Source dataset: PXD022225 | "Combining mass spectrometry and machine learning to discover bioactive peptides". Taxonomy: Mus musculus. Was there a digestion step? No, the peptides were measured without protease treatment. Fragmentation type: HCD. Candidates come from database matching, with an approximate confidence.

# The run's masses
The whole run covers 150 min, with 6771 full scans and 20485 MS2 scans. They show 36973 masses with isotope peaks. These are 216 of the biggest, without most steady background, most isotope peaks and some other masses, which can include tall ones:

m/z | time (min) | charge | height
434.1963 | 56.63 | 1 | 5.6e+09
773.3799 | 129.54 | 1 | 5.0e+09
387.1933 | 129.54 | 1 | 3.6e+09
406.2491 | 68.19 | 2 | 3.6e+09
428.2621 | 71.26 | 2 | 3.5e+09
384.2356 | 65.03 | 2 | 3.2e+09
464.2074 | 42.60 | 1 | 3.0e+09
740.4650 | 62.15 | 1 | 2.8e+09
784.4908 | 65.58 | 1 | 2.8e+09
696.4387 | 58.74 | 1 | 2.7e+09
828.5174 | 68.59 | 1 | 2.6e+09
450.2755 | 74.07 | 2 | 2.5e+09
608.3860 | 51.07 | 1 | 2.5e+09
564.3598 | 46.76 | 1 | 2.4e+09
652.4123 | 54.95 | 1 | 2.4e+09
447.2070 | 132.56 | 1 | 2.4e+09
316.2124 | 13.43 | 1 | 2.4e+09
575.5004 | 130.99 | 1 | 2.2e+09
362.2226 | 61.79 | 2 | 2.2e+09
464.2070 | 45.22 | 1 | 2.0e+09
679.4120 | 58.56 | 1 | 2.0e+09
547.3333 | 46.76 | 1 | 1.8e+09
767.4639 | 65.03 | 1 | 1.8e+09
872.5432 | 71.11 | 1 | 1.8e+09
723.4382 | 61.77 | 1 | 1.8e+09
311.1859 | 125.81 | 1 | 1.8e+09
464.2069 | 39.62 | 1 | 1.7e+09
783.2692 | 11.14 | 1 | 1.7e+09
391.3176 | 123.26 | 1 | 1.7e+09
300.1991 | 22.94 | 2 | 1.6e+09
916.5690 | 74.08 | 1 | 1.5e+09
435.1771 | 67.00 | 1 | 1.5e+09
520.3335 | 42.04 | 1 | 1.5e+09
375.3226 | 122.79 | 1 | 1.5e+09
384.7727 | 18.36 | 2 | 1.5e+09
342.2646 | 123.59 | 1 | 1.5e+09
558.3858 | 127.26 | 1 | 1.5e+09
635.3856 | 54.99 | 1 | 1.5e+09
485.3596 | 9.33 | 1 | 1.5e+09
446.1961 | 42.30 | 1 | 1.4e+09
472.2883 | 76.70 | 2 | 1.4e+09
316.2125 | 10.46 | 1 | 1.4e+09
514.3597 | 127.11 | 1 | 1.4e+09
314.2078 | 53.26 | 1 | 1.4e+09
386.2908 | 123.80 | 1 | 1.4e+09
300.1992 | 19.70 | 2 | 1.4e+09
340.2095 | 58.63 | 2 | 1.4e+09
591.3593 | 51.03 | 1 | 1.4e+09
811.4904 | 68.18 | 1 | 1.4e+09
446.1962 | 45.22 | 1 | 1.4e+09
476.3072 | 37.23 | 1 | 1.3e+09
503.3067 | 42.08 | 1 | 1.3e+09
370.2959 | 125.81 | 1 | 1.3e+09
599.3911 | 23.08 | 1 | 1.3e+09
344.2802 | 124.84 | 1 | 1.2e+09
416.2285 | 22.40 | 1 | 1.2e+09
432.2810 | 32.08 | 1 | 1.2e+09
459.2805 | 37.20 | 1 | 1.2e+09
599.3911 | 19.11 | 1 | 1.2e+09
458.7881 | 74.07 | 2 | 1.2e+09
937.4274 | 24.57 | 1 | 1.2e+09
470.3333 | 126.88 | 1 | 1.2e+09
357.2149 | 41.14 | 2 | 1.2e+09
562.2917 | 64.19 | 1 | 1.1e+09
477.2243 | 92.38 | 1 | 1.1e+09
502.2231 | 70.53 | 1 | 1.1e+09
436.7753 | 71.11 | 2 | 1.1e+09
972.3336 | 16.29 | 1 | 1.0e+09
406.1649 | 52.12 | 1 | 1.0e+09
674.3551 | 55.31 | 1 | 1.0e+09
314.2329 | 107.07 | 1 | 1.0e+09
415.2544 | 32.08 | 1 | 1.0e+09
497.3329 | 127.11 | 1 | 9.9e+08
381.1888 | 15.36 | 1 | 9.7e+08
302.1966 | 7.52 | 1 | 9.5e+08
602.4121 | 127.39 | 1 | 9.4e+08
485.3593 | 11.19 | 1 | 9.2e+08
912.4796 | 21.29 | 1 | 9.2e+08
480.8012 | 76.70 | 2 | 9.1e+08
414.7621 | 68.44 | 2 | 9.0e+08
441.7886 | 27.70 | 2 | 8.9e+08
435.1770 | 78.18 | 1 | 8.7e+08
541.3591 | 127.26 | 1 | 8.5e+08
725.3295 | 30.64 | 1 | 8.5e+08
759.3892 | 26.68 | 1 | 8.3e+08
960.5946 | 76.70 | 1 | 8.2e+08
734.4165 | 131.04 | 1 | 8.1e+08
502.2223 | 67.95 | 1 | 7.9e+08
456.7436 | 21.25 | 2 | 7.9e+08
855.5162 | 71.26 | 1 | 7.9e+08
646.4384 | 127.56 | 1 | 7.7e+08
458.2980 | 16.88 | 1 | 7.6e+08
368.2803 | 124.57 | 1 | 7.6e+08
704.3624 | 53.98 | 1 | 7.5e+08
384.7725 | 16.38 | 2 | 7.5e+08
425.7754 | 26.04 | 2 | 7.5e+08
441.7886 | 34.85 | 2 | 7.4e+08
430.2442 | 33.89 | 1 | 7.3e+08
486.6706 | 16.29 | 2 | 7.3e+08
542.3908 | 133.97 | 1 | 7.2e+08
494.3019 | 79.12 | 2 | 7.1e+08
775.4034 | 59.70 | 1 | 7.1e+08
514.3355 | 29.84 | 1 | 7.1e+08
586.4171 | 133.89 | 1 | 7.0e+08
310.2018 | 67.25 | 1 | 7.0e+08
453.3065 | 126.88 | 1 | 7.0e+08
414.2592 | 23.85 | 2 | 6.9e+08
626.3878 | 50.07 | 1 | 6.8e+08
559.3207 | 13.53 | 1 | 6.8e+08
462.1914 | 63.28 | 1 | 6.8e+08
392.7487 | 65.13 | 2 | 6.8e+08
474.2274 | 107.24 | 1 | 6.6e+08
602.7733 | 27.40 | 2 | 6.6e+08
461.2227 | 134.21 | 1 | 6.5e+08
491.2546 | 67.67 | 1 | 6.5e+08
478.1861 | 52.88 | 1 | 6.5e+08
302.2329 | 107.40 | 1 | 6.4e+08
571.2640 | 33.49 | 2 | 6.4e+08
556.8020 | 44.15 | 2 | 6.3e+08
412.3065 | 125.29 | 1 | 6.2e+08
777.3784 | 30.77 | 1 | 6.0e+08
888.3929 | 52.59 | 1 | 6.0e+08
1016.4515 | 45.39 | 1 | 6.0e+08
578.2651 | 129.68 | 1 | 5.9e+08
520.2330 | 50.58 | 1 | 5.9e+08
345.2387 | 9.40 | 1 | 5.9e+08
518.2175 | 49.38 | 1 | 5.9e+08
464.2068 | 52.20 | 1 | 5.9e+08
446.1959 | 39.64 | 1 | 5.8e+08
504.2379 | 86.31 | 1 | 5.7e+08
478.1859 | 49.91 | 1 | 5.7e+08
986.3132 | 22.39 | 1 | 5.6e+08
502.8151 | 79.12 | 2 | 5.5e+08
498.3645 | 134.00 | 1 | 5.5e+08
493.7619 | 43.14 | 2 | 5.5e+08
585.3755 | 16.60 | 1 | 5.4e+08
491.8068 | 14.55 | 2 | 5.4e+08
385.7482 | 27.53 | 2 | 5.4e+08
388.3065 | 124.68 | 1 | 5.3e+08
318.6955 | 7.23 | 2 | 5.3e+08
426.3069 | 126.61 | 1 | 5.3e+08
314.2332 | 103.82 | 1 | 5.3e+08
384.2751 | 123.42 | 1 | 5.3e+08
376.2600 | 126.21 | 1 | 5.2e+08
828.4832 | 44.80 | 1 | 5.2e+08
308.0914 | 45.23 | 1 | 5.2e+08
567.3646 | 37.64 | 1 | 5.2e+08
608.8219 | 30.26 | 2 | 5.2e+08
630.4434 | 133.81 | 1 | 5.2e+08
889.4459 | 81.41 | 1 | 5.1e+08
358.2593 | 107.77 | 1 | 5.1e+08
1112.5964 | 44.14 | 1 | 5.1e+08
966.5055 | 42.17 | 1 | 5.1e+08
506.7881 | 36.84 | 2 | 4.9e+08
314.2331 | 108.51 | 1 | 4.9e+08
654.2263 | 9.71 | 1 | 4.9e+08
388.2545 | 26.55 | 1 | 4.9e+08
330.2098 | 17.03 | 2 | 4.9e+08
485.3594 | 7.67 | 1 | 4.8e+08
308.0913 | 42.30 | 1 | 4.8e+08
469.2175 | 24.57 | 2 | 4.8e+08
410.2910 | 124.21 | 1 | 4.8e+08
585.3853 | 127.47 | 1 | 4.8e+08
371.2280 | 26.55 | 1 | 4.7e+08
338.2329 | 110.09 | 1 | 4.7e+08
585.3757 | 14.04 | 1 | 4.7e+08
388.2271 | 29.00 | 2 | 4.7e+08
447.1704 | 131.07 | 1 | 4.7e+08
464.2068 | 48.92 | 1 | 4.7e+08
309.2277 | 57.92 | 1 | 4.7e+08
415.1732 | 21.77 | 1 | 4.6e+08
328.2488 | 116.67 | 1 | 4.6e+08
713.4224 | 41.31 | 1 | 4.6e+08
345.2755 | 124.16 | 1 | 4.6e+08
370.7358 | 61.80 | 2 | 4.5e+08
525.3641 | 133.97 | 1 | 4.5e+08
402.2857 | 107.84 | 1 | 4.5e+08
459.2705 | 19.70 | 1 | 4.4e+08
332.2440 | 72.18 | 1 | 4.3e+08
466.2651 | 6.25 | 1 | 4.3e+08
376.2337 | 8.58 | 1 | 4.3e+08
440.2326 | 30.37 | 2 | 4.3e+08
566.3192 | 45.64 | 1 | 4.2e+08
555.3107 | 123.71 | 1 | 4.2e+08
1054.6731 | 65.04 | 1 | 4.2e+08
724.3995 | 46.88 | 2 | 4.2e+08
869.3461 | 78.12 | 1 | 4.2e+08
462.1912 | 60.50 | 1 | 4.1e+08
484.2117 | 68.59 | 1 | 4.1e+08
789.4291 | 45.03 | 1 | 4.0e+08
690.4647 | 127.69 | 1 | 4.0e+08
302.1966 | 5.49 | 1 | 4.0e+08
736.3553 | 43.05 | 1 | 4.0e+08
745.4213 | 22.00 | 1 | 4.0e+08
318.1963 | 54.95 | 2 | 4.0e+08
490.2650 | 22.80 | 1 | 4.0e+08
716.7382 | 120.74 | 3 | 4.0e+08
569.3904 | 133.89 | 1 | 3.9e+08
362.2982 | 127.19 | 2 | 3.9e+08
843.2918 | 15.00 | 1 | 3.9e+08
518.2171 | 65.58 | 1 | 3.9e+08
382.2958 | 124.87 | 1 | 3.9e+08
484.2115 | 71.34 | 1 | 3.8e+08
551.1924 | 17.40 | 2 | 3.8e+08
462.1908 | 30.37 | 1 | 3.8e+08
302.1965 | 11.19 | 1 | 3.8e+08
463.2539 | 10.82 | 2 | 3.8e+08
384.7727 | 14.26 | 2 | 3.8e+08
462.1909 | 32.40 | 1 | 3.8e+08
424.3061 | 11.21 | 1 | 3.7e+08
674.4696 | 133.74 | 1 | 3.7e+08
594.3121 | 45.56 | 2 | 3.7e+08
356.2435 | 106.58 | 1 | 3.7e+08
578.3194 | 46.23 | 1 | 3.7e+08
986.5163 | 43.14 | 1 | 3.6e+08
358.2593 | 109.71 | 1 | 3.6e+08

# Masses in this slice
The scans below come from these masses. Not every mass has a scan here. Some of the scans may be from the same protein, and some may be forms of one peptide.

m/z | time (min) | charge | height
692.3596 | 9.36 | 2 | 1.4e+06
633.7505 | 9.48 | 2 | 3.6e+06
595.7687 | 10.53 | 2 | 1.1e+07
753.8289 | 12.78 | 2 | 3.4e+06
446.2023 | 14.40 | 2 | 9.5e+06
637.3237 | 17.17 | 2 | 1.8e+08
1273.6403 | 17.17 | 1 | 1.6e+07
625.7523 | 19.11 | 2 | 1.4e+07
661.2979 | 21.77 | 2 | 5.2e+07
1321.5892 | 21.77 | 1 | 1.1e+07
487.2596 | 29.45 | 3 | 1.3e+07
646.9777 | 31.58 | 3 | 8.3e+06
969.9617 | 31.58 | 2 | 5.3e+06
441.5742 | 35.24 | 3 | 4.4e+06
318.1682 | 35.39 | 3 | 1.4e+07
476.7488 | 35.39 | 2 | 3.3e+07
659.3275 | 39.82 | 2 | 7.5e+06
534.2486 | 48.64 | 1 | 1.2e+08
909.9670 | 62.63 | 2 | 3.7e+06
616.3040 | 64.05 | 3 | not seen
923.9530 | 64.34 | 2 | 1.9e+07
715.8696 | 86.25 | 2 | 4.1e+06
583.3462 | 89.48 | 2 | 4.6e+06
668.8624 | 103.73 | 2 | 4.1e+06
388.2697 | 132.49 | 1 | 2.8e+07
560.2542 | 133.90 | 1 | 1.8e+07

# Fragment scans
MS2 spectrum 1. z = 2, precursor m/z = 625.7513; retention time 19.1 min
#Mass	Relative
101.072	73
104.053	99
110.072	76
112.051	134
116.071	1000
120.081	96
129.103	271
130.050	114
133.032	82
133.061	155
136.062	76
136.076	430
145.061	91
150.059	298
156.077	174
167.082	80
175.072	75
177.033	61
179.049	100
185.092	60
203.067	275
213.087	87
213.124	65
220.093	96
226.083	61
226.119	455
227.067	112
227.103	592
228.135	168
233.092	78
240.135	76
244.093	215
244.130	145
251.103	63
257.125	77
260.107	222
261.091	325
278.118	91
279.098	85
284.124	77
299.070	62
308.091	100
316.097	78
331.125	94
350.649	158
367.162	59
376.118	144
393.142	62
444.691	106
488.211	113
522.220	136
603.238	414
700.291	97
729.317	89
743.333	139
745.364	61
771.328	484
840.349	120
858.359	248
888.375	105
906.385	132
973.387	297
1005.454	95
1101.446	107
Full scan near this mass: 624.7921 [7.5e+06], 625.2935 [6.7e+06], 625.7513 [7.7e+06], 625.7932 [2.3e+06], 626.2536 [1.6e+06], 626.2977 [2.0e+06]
Peptide call: (+42.01)-SDSRDPASDQM
Assignment confidence: very strong, 99%
Protein: Catalase (Cat, P24270)
Explained peaks: Q immonium at 101.072, M immonium at 104.053, b_1 at 130.050, y_1 at 150.059, b_2-18 at 227.067, y_2-18 at 260.107, y_2-17 at 261.091, y_2 at 278.118, internal DPA at 284.124, internal SDQ at 331.125, b_6^2+ at 350.649, y_3-17 at 376.118, y_3 at 393.142, b_4 at 488.211, b_5 at 603.238, b_6 at 700.291, a_7 at 743.333, b_7 at 771.328, b_8-18 at 840.349, b_8 at 858.359, b_9 at 973.387, b_10 at 1101.446

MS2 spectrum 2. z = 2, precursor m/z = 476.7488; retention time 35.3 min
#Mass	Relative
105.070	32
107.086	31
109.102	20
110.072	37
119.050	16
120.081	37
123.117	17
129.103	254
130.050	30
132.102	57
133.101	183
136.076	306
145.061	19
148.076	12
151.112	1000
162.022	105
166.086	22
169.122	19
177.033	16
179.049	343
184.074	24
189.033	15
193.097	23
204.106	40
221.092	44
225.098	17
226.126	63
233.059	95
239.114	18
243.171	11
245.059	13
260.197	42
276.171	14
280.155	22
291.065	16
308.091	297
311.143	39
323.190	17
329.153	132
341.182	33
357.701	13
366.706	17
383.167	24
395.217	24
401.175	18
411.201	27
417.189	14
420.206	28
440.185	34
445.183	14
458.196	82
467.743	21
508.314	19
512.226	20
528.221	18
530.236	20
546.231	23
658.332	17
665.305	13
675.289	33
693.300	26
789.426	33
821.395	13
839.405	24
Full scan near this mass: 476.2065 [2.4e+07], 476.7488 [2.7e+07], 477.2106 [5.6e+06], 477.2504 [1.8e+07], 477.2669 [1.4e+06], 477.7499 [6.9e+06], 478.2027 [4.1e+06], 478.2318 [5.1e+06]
Peptide call: YGSHTFKL
Assignment confidence: very strong, 99%
Protein: Catalase (Cat, P24270)
Explained peaks: H immonium at 110.072, F immonium at 120.081, y_1 at 132.102, Y immonium at 136.076, a_2 at 193.097, b_2 at 221.092, y_2-17 at 243.171, y_2 at 260.197, y_5^2+ at 323.190, y_6-18^2+ at 357.701, y_6^2+ at 366.706, internal GSHT at 383.167, y_7^2+ at 395.217, b_7^2+ at 411.201, a_4 at 417.189, b_4 at 445.183, precursor-18^2+ at 467.743, y_4 at 508.314, b_5-18 at 528.221, b_5 at 546.231, a_6 at 665.305, b_6-18 at 675.289, b_6 at 693.300, y_7 at 789.426, b_7 at 821.395

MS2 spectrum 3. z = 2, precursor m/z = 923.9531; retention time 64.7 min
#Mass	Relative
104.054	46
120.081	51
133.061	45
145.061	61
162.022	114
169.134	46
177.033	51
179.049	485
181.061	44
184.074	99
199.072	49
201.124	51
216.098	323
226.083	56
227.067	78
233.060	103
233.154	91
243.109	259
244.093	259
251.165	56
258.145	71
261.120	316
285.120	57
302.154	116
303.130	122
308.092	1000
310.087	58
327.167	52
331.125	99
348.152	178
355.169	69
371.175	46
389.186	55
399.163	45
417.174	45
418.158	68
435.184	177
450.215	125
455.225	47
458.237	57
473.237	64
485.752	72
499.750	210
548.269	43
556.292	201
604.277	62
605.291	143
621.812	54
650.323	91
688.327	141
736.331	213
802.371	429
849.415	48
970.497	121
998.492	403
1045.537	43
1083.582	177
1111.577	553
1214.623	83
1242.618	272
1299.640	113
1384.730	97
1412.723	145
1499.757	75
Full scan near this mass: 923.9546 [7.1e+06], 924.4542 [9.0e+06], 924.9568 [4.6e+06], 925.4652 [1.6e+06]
Peptide call: (+42.01)-STARTENPVIMGLSSQN
Assignment confidence: very strong, 99%
Protein: Probable ATP-dependent RNA helicase DDX6 (Ddx6, P54823)
Explained peaks: M immonium at 104.054, y_1 at 133.061, internal LS at 201.124, internal SQ at 216.098, y_2-18 at 243.109, y_2-17 at 244.093, internal GLS at 258.145, y_2 at 261.120, internal SSQ-18 at 285.120, internal IMG at 302.154, internal SSQ at 303.130, y_3-17 at 331.125, y_3 at 348.152, internal MGLS at 389.186, y_4-18 at 417.174, y_4-17 at 418.158, y_4 at 435.184, b_8^2+ at 450.215, b_4 at 458.237, b_9^2+ at 499.750, y_5 at 548.269, b_10^2+ at 556.292, y_6 at 605.291, b_11^2+ at 621.812, b_12^2+ at 650.323, b_6 at 688.327, y_7 at 736.331, b_7 at 802.371, y_8 at 849.415, a_9 at 970.497, b_9 at 998.492, y_10 at 1045.537, a_10 at 1083.582, b_10 at 1111.577, a_11 at 1214.623, b_11 at 1242.618, b_12 at 1299.640, a_13 at 1384.730, b_13 at 1412.723, b_14 at 1499.757

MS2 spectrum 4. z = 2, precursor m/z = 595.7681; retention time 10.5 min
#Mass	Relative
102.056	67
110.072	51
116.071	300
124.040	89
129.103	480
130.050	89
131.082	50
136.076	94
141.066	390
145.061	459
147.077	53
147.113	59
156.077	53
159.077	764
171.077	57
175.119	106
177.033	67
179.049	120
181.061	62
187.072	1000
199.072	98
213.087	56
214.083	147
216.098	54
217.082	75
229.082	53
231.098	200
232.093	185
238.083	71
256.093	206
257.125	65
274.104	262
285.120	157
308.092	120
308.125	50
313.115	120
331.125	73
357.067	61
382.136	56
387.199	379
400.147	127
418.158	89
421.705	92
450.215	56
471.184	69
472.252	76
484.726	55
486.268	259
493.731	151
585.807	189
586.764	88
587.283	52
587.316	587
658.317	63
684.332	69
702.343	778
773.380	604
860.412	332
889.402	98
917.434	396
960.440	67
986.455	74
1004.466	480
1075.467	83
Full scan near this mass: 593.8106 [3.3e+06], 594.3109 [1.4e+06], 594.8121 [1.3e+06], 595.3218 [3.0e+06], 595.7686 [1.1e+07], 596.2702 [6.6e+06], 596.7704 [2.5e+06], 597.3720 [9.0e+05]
Peptide call: GESGSADTVRDP
Assignment confidence: very strong, 99%
Protein: Catalase (Cat, P24270)
Explained peaks: E immonium at 102.056, y_1 at 116.071, internal SG at 145.061, a_2 at 159.077, b_2 at 187.072, internal ES-18 at 199.072, y_2-18 at 213.087, internal SGS-18 at 214.083, internal GSA at 216.098, internal ES at 217.082, y_2 at 231.098, internal SGS at 232.093, b_3-18 at 256.093, b_3 at 274.104, b_4-18 at 313.115, b_4 at 331.125, y_3 at 387.199, b_5-18 at 400.147, b_5 at 418.158, y_8-18^2+ at 421.705, y_9-18^2+ at 450.215, b_6-18 at 471.184, internal DTVR at 472.252, y_4 at 486.268, y_10-18^2+ at 493.731, precursor-18^2+ at 586.764, y_5 at 587.316, y_6-18 at 684.332, y_6 at 702.343, y_7 at 773.380, y_8 at 860.412, y_9 at 917.434, b_10 at 960.440, y_10-18 at 986.455, y_10 at 1004.466, b_11 at 1075.467

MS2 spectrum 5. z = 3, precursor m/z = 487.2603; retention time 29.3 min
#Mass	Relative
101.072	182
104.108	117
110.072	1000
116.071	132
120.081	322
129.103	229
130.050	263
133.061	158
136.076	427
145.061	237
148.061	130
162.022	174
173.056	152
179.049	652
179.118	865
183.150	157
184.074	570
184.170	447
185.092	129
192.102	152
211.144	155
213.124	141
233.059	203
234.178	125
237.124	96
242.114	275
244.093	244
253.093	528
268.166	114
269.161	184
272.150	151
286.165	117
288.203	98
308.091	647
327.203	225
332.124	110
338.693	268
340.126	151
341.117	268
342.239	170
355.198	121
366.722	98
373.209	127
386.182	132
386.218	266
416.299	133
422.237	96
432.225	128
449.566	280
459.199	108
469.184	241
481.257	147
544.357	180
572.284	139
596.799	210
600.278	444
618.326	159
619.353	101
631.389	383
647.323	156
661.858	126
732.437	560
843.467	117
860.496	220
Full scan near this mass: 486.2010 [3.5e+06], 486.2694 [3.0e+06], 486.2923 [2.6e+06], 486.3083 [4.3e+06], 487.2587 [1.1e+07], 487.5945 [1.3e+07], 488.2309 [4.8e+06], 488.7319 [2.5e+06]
Peptide call: HDSFIQTSQKRI
Assignment confidence: very strong, 99%
Protein: Protein S100-A11 (S100a11, P50543)
Explained peaks: Q immonium at 101.072, H immonium at 110.072, F immonium at 120.081, b_2 at 253.093, y_2 at 288.203, b_3 at 340.126, y_6^2+ at 366.722, y_3 at 416.299, y_7-17^2+ at 422.237, b_4-18 at 469.184, precursor-18^3+ at 481.257, y_4 at 544.357, a_5 at 572.284, b_5 at 600.278, y_5 at 631.389, y_11^2+ at 661.858, y_6 at 732.437, y_7-17 at 843.467, y_7 at 860.496

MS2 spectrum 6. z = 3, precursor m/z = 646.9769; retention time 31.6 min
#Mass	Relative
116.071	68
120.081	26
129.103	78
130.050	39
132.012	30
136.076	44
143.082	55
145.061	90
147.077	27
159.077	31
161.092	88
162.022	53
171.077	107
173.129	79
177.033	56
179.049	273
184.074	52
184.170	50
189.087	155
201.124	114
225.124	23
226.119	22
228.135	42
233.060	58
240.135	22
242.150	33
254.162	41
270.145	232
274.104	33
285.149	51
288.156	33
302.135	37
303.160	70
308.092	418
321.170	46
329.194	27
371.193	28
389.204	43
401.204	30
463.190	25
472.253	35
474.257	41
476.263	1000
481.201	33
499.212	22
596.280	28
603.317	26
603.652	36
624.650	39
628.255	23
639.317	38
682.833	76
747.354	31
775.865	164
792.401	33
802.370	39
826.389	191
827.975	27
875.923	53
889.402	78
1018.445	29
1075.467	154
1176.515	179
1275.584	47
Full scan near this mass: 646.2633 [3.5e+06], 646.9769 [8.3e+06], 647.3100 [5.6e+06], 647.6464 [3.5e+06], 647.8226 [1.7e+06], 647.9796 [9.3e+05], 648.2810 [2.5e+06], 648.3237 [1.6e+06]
Peptide call: STVTGESGSADTVRDPRGF
Assignment confidence: strong, 90%
Protein: Catalase (Cat, P24270)
Explained peaks: F immonium at 120.081, internal SG at 145.061, internal TG at 159.077, a_2 at 161.092, b_2-18 at 171.077, internal TV-28 at 173.129, b_2 at 189.087, internal TV at 201.124, internal PR at 254.162, b_3-18 at 270.145, internal GES at 274.104, b_3 at 288.156, b_4-18 at 371.193, b_4 at 389.204, internal DTVR at 472.253, y_8^2+ at 474.257, y_4 at 476.263, y_12^2+ at 639.317, y_13^2+ at 682.833, y_14^2+ at 747.354, y_15^2+ at 775.865, y_16^2+ at 826.389, y_17^2+ at 875.923

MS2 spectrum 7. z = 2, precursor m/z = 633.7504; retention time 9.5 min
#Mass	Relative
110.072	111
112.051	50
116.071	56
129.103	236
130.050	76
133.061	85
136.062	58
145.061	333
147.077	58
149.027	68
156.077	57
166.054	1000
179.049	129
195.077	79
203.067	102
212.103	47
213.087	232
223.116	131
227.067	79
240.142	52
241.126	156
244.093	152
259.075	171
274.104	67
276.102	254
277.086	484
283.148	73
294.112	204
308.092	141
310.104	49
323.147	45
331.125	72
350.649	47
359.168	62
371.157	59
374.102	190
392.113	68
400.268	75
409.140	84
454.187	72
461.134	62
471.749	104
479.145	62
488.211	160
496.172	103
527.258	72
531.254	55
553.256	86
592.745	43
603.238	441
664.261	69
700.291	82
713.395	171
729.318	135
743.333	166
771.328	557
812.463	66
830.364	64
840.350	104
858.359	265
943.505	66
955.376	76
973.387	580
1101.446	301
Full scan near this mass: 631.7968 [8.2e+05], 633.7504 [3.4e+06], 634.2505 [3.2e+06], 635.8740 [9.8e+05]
Relative to scan 1, the neutral mass is about 16.00 Da heavier. The peaks in common include that scan's b_4, b_5, b_6, b_6^2+, b_7, b_8, b_9 and b_10. Moved by the same mass: scan 1's y_1 to 166.054, y_2 to 294.112, y_3 to 409.140.
Peptide call: (+42.01)-SDSRDPASDQM(+15.99)
Assignment confidence: very strong, 99%
Protein: Catalase (Cat, P24270)
Explained peaks: b_1 at 130.050, y_1 at 166.054, internal DS at 203.067, internal DP at 213.087, b_2-18 at 227.067, internal DQ at 244.093, internal ASD at 274.104, y_2-18 at 276.102, y_2-17 at 277.086, y_2 at 294.112, internal SDQ at 331.125, b_6^2+ at 350.649, internal DSR at 359.168, internal DPAS at 371.157, y_3-17 at 392.113, y_3 at 409.140, y_4-17 at 479.145, b_4 at 488.211, y_4 at 496.172, b_5 at 603.238, y_6 at 664.261, b_6 at 700.291, a_7 at 743.333, b_7 at 771.328, a_8 at 830.364, b_8-18 at 840.350, b_8 at 858.359, b_9-18 at 955.376, b_9 at 973.387, b_10 at 1101.446

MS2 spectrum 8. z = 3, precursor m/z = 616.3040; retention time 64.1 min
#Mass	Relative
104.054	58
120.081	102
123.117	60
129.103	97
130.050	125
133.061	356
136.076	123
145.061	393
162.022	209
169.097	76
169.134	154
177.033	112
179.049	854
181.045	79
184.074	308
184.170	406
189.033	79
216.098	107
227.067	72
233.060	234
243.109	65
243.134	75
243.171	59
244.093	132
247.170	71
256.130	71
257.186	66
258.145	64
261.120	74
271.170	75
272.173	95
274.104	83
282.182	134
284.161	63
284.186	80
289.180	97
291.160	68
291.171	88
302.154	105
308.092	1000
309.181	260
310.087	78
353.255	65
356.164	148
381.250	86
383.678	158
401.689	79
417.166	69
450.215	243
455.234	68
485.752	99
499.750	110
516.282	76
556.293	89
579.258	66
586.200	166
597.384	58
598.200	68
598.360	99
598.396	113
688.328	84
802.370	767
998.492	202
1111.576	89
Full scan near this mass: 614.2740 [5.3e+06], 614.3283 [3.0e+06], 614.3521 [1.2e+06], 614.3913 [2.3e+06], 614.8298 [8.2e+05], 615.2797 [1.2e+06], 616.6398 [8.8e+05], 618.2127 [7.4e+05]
The same neutral mass as scan 3, in a different charge state. The peaks in common include scan 3's b_7, b_8^2+, b_9, b_9^2+, b_10, b_10^2+, y_1 and y_2.
Peptide call: (+42.01)-STARTENPVIMGLSSQN
Assignment confidence: very strong, 99%
Protein: Probable ATP-dependent RNA helicase DDX6 (Ddx6, P54823)
Explained peaks: M immonium at 104.054, b_1 at 130.050, y_1 at 133.061, y_2-18 at 243.109, y_2-17 at 244.093, internal GLS at 258.145, y_2 at 261.120, internal IMG at 302.154, b_7^2+ at 401.689, b_8^2+ at 450.215, b_9^2+ at 499.750, b_10^2+ at 556.293, b_6 at 688.328, b_7 at 802.370, b_9 at 998.492, b_10 at 1111.576

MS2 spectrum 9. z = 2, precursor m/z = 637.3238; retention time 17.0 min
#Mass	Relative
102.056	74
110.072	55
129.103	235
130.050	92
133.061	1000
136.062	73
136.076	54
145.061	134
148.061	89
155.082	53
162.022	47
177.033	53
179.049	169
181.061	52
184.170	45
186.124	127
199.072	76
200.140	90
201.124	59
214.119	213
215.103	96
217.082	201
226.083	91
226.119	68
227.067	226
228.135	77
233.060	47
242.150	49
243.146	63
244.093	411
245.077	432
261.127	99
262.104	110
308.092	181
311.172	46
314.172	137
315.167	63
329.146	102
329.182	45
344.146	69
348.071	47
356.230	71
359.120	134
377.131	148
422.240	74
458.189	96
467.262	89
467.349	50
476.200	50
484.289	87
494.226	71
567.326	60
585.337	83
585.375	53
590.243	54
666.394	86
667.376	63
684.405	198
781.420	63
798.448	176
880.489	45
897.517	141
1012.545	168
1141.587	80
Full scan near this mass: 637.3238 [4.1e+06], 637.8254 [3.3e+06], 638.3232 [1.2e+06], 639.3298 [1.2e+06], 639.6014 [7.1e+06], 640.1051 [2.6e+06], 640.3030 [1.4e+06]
Peptide call: KNLQTVNVDEN
Assignment confidence: very strong, 99%
Protein: Large ribosomal subunit protein eL31 (Rpl31, P62900)
Explained peaks: E immonium at 102.056, y_1 at 133.061, internal VN-28 at 186.124, internal NL-28 at 200.140, internal TV at 201.124, internal VN at 214.119, internal VD at 215.103, b_2-17 at 226.119, internal NL at 228.135, internal LQ at 242.150, b_2 at 243.146, y_2-18 at 244.093, y_2-17 at 245.077, y_2 at 262.104, internal QTV-18 at 311.172, internal TVN at 315.167, internal NVD at 329.146, internal QTV at 329.182, internal VDE at 344.146, b_3 at 356.230, y_3-18 at 359.120, y_3 at 377.131, y_4-18 at 458.189, b_4-17 at 467.262, y_4 at 476.200, b_4 at 484.289, b_5-18 at 567.326, b_5 at 585.337, y_5 at 590.243, b_6-18 at 666.394, b_6-17 at 667.376, b_6 at 684.405, b_7-17 at 781.420, b_7 at 798.448, b_8-17 at 880.489, b_8 at 897.517, b_9 at 1012.545, b_10 at 1141.587

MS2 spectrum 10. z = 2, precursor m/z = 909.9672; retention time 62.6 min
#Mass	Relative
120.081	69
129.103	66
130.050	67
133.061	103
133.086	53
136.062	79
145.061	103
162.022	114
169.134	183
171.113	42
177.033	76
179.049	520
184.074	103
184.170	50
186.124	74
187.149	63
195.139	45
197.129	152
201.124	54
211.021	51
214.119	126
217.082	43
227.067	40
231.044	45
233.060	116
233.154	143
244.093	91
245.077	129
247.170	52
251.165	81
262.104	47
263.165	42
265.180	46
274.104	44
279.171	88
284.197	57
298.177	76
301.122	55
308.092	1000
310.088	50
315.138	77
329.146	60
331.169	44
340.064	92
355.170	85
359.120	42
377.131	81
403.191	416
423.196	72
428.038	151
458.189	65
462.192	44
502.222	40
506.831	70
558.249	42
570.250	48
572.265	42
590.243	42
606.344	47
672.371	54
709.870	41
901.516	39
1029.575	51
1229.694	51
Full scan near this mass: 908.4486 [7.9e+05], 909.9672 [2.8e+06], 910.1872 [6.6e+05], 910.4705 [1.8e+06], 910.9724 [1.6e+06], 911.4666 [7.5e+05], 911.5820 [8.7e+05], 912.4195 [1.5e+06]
Against scan 9, this peptide measures about 545.29 Da heavier. Shared peaks include that scan's y_1, y_2, y_3 and y_5. Shifted by that mass: scan 9's b_3 to 901.516 (b_8 here), b_4 to 1029.575 (b_9 here), b_6 to 1229.694 (b_11 here).
Peptide call: PVTTFKNLQTVNVDEN
Assignment confidence: very strong, 99%
Protein: Large ribosomal subunit protein eL31 (Rpl31, P62900)
Explained peaks: F immonium at 120.081, y_1 at 133.061, a_2 at 169.134, b_2 at 197.129, y_2-18 at 244.093, y_2-17 at 245.077, y_2 at 262.104, b_3 at 298.177, internal NVD at 329.146, y_3-18 at 359.120, y_3 at 377.131, y_4-18 at 458.189, y_5 at 590.243, b_11-18^2+ at 606.344, b_12^2+ at 672.371, b_8 at 901.516, b_9 at 1029.575, b_11 at 1229.694

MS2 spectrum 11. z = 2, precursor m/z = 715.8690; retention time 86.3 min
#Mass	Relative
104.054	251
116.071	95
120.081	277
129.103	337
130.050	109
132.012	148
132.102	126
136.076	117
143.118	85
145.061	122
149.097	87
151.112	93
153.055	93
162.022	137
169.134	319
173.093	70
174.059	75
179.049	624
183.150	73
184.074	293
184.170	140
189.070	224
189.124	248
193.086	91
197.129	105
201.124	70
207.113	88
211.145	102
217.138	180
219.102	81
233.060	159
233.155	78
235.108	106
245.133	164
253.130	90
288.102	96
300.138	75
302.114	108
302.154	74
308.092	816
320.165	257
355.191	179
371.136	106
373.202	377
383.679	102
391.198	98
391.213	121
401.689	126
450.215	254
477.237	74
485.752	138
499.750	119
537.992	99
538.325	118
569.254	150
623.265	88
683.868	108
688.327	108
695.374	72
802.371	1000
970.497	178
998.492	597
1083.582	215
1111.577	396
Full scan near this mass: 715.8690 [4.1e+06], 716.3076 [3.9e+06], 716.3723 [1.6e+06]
Compared with scan 8, the neutral mass is about 416.17 Da lighter. Recurring here: scan 8's b_1, b_6, b_7, b_7^2+, b_8^2+, b_9, b_9^2+ and b_10.
Peptide call: (+42.01)-STARTENPVIMGL
Assignment confidence: very strong, 99%
Protein: Probable ATP-dependent RNA helicase DDX6 (Ddx6, P54823)
Explained peaks: M immonium at 104.054, b_1 at 130.050, y_1 at 132.102, y_2 at 189.124, y_3-18 at 302.154, y_3 at 320.165, b_7^2+ at 401.689, b_8^2+ at 450.215, b_9^2+ at 499.750, b_6 at 688.327, b_7 at 802.371, a_9 at 970.497, b_9 at 998.492, a_10 at 1083.582, b_10 at 1111.577

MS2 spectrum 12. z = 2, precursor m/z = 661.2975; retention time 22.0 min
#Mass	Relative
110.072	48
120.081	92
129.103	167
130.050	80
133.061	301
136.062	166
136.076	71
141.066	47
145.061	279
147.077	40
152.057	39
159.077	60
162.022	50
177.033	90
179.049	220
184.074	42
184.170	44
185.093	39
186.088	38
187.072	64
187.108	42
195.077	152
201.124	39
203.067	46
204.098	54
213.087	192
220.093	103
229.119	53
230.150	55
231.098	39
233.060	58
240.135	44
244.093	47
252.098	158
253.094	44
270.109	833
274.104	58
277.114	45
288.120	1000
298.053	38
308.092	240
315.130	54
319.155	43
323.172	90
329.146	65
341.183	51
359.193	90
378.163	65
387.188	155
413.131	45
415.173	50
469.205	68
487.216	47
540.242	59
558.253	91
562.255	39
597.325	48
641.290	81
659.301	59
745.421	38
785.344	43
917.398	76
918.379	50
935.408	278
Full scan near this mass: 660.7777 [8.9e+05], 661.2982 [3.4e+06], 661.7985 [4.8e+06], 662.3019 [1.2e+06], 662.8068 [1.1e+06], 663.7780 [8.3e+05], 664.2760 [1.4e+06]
Peptide call: (+42.01)-STGVPSGSSAATGSN
Assignment confidence: very strong, 99%
Protein: Vesicle-associated membrane protein 3 (Vamp3, P63024)
Explained peaks: b_1 at 130.050, y_1 at 133.061, internal TG-18 at 141.066, internal SG at 145.061, internal TG at 159.077, internal PS at 185.093, y_2-17 at 203.067, b_2-18 at 213.087, y_2 at 220.093, b_2 at 231.098, b_3-18 at 270.109, y_3 at 277.114, b_3 at 288.120, internal PSGS at 329.146, internal GVPS at 341.183, a_4 at 359.193, y_4 at 378.163, b_4 at 387.188, internal PSGSSA at 487.216, y_11-18 at 917.398, y_11-17 at 918.379, y_11 at 935.408

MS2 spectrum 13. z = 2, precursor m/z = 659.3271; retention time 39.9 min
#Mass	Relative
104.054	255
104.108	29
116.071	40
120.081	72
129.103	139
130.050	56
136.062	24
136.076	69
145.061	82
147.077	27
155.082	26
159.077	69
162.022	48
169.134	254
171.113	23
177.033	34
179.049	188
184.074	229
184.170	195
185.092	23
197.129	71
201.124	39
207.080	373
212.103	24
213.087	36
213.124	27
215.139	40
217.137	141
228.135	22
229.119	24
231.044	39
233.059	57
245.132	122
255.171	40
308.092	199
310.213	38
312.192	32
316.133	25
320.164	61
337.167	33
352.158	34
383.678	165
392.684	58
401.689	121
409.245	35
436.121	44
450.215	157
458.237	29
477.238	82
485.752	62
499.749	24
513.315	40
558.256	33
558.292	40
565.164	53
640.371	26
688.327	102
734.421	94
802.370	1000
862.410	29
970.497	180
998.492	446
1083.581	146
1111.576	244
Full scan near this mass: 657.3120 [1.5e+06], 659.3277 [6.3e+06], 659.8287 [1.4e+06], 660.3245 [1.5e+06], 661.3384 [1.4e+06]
Relative to scan 11, this peptide measures about 113.08 Da lighter. Recurring here: scan 11's b_1, b_6, b_7, b_7^2+, b_8^2+, b_9, b_9^2+ and b_10. Shifted by that mass: scan 11's y_3 to 207.080 (y_2 here).
Peptide call: (+42.01)-STARTENPVIMG
Assignment confidence: very strong, 99%
Protein: Probable ATP-dependent RNA helicase DDX6 (Ddx6, P54823)
Explained peaks: M immonium at 104.054, b_1 at 130.050, internal PV-28 at 169.134, internal PV at 197.129, y_2 at 207.080, internal NP at 212.103, b_2-18 at 213.087, internal IM-28 at 217.137, internal IM at 245.132, internal PVI at 310.213, y_3 at 320.164, b_7-18^2+ at 392.684, b_7^2+ at 401.689, b_8^2+ at 450.215, b_4 at 458.237, b_9^2+ at 499.749, b_6 at 688.327, b_7 at 802.370, a_9 at 970.497, b_9 at 998.492, a_10 at 1083.581, b_10 at 1111.576

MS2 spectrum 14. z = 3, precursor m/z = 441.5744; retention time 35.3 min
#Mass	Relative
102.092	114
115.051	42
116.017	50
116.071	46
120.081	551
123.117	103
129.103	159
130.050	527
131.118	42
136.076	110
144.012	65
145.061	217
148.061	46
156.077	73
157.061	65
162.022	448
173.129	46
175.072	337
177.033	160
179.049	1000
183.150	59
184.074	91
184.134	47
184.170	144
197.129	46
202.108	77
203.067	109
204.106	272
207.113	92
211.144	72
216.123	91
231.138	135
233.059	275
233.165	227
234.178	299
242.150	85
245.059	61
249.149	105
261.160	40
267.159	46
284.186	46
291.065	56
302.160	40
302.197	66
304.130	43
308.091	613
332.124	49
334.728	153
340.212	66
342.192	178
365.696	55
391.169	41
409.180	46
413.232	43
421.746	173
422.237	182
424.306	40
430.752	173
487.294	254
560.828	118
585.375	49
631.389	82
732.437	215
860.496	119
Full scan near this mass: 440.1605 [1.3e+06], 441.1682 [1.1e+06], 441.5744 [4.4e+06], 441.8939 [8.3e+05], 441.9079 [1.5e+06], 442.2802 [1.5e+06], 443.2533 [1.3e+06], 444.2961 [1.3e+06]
Relative to scan 5, the neutral mass is about 137.06 Da lighter. Shared peaks include that scan's y_5, y_6 and y_7. Moved by the same mass: scan 5's b_3 to 203.067 (b_2 here).
Peptide call: DSFIQTSQKRI
Assignment confidence: very strong, 99%
Protein: Protein S100-A11 (S100a11, P50543)
Explained peaks: F immonium at 120.081, a_2 at 175.072, b_2 at 203.067, b_3-18 at 332.124, y_7-18^2+ at 421.746, y_7-17^2+ at 422.237, y_7^2+ at 430.752, y_8^2+ at 487.294, y_9^2+ at 560.828, y_5 at 631.389, y_6 at 732.437, y_7 at 860.496

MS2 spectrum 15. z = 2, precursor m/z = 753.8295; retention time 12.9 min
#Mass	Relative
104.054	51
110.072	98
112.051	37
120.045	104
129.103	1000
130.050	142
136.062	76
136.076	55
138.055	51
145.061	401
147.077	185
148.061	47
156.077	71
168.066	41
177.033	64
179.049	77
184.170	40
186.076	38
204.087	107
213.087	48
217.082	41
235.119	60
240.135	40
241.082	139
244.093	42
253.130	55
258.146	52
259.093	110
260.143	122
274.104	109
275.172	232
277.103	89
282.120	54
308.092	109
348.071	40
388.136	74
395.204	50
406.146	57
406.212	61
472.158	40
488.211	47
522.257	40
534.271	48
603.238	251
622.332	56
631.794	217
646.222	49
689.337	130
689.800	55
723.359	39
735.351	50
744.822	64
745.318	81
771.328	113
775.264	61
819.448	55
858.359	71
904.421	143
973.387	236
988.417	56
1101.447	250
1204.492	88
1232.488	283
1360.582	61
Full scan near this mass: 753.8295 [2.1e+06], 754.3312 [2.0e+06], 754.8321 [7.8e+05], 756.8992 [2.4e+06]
Against scan 1, this peptide measures about 256.16 Da heavier. Shared peaks include that scan's b_1, b_4, b_5, b_7, b_8, b_9 and b_10. Shifted by that mass: that scan's y_1 to 406.212 (y_3 here), y_2 to 534.271 (y_4 here).
Peptide call: (+42.01)-SDSRDPASDQMKQ
Assignment confidence: very strong, 99%
Protein: Catalase (Cat, P24270)
Explained peaks: M immonium at 104.054, b_1 at 130.050, y_1 at 147.077, a_2 at 217.082, y_2-17 at 258.146, internal ASD at 274.104, y_2 at 275.172, y_3 at 406.212, b_4 at 488.211, y_4 at 534.271, b_5 at 603.238, y_11^2+ at 631.794, precursor-18^2+ at 744.822, precursor-17^2+ at 745.318, b_7 at 771.328, b_8 at 858.359, y_8 at 904.421, b_9 at 973.387, b_10 at 1101.447, a_11 at 1204.492, b_11 at 1232.488, b_12 at 1360.582

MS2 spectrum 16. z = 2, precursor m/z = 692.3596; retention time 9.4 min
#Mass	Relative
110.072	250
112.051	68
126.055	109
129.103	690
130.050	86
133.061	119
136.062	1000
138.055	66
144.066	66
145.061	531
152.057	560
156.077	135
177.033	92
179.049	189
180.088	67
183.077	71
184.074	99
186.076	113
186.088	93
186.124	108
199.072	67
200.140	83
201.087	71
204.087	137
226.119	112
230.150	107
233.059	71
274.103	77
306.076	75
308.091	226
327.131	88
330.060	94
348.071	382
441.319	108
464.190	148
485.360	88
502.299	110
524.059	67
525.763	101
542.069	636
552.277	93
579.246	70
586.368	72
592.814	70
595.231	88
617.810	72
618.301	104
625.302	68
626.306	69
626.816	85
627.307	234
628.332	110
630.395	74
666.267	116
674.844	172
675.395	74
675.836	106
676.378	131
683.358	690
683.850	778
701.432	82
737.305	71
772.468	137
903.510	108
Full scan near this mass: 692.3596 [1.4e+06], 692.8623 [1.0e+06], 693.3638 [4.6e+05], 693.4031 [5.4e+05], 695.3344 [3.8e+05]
Peptide call: QAGSHMAAKGKANL
Assignment confidence: very strong, 99%
Protein: Catalase (Cat, P24270)
Explained peaks: H immonium at 110.072, b_2-17 at 183.077, b_4-17 at 327.131, b_5-17 at 464.190, y_5 at 502.299, b_11-17^2+ at 525.763, y_12^2+ at 592.814, b_6-17 at 595.231, b_13-18^2+ at 617.810, b_13-17^2+ at 618.301, b_13^2+ at 626.816, y_13^2+ at 628.332, y_6 at 630.395, b_7-17 at 666.267, precursor-18^2+ at 683.358, precursor-17^2+ at 683.850, y_7 at 701.432, b_8-17 at 737.305, y_8 at 772.468, y_9 at 903.510

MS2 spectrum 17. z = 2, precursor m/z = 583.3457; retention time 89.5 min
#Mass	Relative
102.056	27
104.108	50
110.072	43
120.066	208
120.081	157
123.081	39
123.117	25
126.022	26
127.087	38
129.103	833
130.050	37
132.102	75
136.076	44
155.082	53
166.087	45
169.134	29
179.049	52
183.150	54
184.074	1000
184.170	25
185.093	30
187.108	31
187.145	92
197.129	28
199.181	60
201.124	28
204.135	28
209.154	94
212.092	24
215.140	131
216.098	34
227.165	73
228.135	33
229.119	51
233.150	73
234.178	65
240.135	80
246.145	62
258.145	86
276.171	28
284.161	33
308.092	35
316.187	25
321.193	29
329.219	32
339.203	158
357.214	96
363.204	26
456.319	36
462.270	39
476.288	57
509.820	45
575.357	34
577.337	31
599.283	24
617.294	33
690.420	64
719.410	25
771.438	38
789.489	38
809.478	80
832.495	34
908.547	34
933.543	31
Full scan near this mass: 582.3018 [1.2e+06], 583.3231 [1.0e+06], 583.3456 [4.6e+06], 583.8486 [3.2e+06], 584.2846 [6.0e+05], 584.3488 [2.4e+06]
Peptide call: (+42.01)-SKVSFKITLT
Assignment confidence: very strong, 99%
Protein: Ubiquitin-fold modifier 1 (Ufm1, P61961)
Explained peaks: a_1 at 102.056, y_1 at 120.066, F immonium at 120.081, b_1 at 130.050, y_2-18 at 215.140, y_2 at 233.150, b_2-18 at 240.135, b_2 at 258.145, y_3-18 at 316.187, a_3 at 329.219, b_3-18 at 339.203, b_3 at 357.214, internal SFK at 363.204, internal KITL at 456.319, internal KVSF at 462.270, internal SFKI at 476.288, y_9-18^2+ at 509.820, b_6 at 719.410, y_7 at 809.478, b_7 at 832.495, y_8 at 908.547, b_8 at 933.543

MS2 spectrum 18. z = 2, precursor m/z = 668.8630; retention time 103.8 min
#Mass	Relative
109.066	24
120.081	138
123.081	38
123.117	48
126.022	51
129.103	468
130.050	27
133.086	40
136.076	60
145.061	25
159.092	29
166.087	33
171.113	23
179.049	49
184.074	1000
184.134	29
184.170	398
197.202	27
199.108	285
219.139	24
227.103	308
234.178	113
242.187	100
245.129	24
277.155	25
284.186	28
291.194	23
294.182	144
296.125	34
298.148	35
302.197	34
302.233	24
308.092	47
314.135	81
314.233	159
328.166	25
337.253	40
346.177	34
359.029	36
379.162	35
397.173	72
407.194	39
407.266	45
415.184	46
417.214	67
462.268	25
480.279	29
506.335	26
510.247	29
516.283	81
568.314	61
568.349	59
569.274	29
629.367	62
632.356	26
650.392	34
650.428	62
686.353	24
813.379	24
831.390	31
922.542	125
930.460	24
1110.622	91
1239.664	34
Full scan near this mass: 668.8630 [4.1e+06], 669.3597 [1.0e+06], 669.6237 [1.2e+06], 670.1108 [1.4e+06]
Peptide call: PESTPFTAVLKF
Assignment confidence: very strong, 99%
Protein: Ubiquitin-fold modifier 1 (Ufm1, P61961)
Explained peaks: F immonium at 120.081, y_1 at 166.087, a_2 at 199.108, b_2 at 227.103, y_2-17 at 277.155, y_2 at 294.182, b_3-18 at 296.125, b_3 at 314.135, internal TPF-18 at 328.166, internal TPF at 346.177, b_4-18 at 397.173, y_3 at 407.266, b_4 at 415.184, internal PFTA at 417.214, y_4 at 506.335, internal PFTAV at 516.283, internal PFTAVL at 629.367, b_8-18 at 813.379, b_8 at 831.390, y_8 at 922.542, b_9 at 930.460, y_10 at 1110.622, y_11 at 1239.664

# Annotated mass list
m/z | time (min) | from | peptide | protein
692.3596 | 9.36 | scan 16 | QAGSHMAAKGKANL | Cat
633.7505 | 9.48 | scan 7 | (+42.01)-SDSRDPASDQM(+15.99) | Cat
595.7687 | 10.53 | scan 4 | GESGSADTVRDP | Cat
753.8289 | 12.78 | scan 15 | (+42.01)-SDSRDPASDQMKQ | Cat
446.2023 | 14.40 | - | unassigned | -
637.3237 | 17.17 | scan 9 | KNLQTVNVDEN | Rpl31
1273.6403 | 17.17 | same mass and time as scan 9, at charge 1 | KNLQTVNVDEN | Rpl31
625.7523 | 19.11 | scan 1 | (+42.01)-SDSRDPASDQM | Cat
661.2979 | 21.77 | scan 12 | (+42.01)-STGVPSGSSAATGSN | Vamp3
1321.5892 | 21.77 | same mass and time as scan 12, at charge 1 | (+42.01)-STGVPSGSSAATGSN | Vamp3
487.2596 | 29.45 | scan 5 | HDSFIQTSQKRI | S100a11
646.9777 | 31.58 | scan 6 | STVTGESGSADTVRDPRGF | Cat
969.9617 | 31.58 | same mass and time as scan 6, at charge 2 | STVTGESGSADTVRDPRGF | Cat
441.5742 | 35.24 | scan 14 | DSFIQTSQKRI | S100a11
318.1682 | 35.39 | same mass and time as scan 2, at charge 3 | YGSHTFKL | Cat
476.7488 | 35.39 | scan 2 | YGSHTFKL | Cat
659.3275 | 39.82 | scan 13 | (+42.01)-STARTENPVIMG | Ddx6
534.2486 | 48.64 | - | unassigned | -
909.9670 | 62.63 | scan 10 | PVTTFKNLQTVNVDEN | Rpl31
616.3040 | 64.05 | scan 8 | (+42.01)-STARTENPVIMGLSSQN | Ddx6
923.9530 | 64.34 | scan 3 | (+42.01)-STARTENPVIMGLSSQN | Ddx6
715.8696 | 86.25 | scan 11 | (+42.01)-STARTENPVIMGL | Ddx6
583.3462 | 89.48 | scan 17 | (+42.01)-SKVSFKITLT | Ufm1
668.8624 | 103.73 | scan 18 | PESTPFTAVLKF | Ufm1
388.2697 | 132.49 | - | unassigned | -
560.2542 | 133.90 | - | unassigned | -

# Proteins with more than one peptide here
- Scans 1, 2, 4, 6, 7, 15 and 16: 6 peptides of Catalase (Cat, P24270). These scans cover residues 2-14, 114-132, 215-222 and 514-527 of its 527 residues.
- Scans 3, 8, 11 and 13: 3 peptides of Probable ATP-dependent RNA helicase DDX6 (Ddx6, P54823). These scans cover residues 2-18 of its 483 residues.
- Scans 5 and 14: 2 peptides of Protein S100-A11 (S100a11, P50543). These scans cover residues 87-98 of its 98 residues.
- Scans 9 and 10: 2 peptides of Large ribosomal subunit protein eL31 (Rpl31, P62900). These scans cover residues 110-125 of its 125 residues.
- Scans 17 and 18: 2 peptides of Ubiquitin-fold modifier 1 (Ufm1, P61961). These scans cover residues 2-11 and 24-35 of its 85 residues.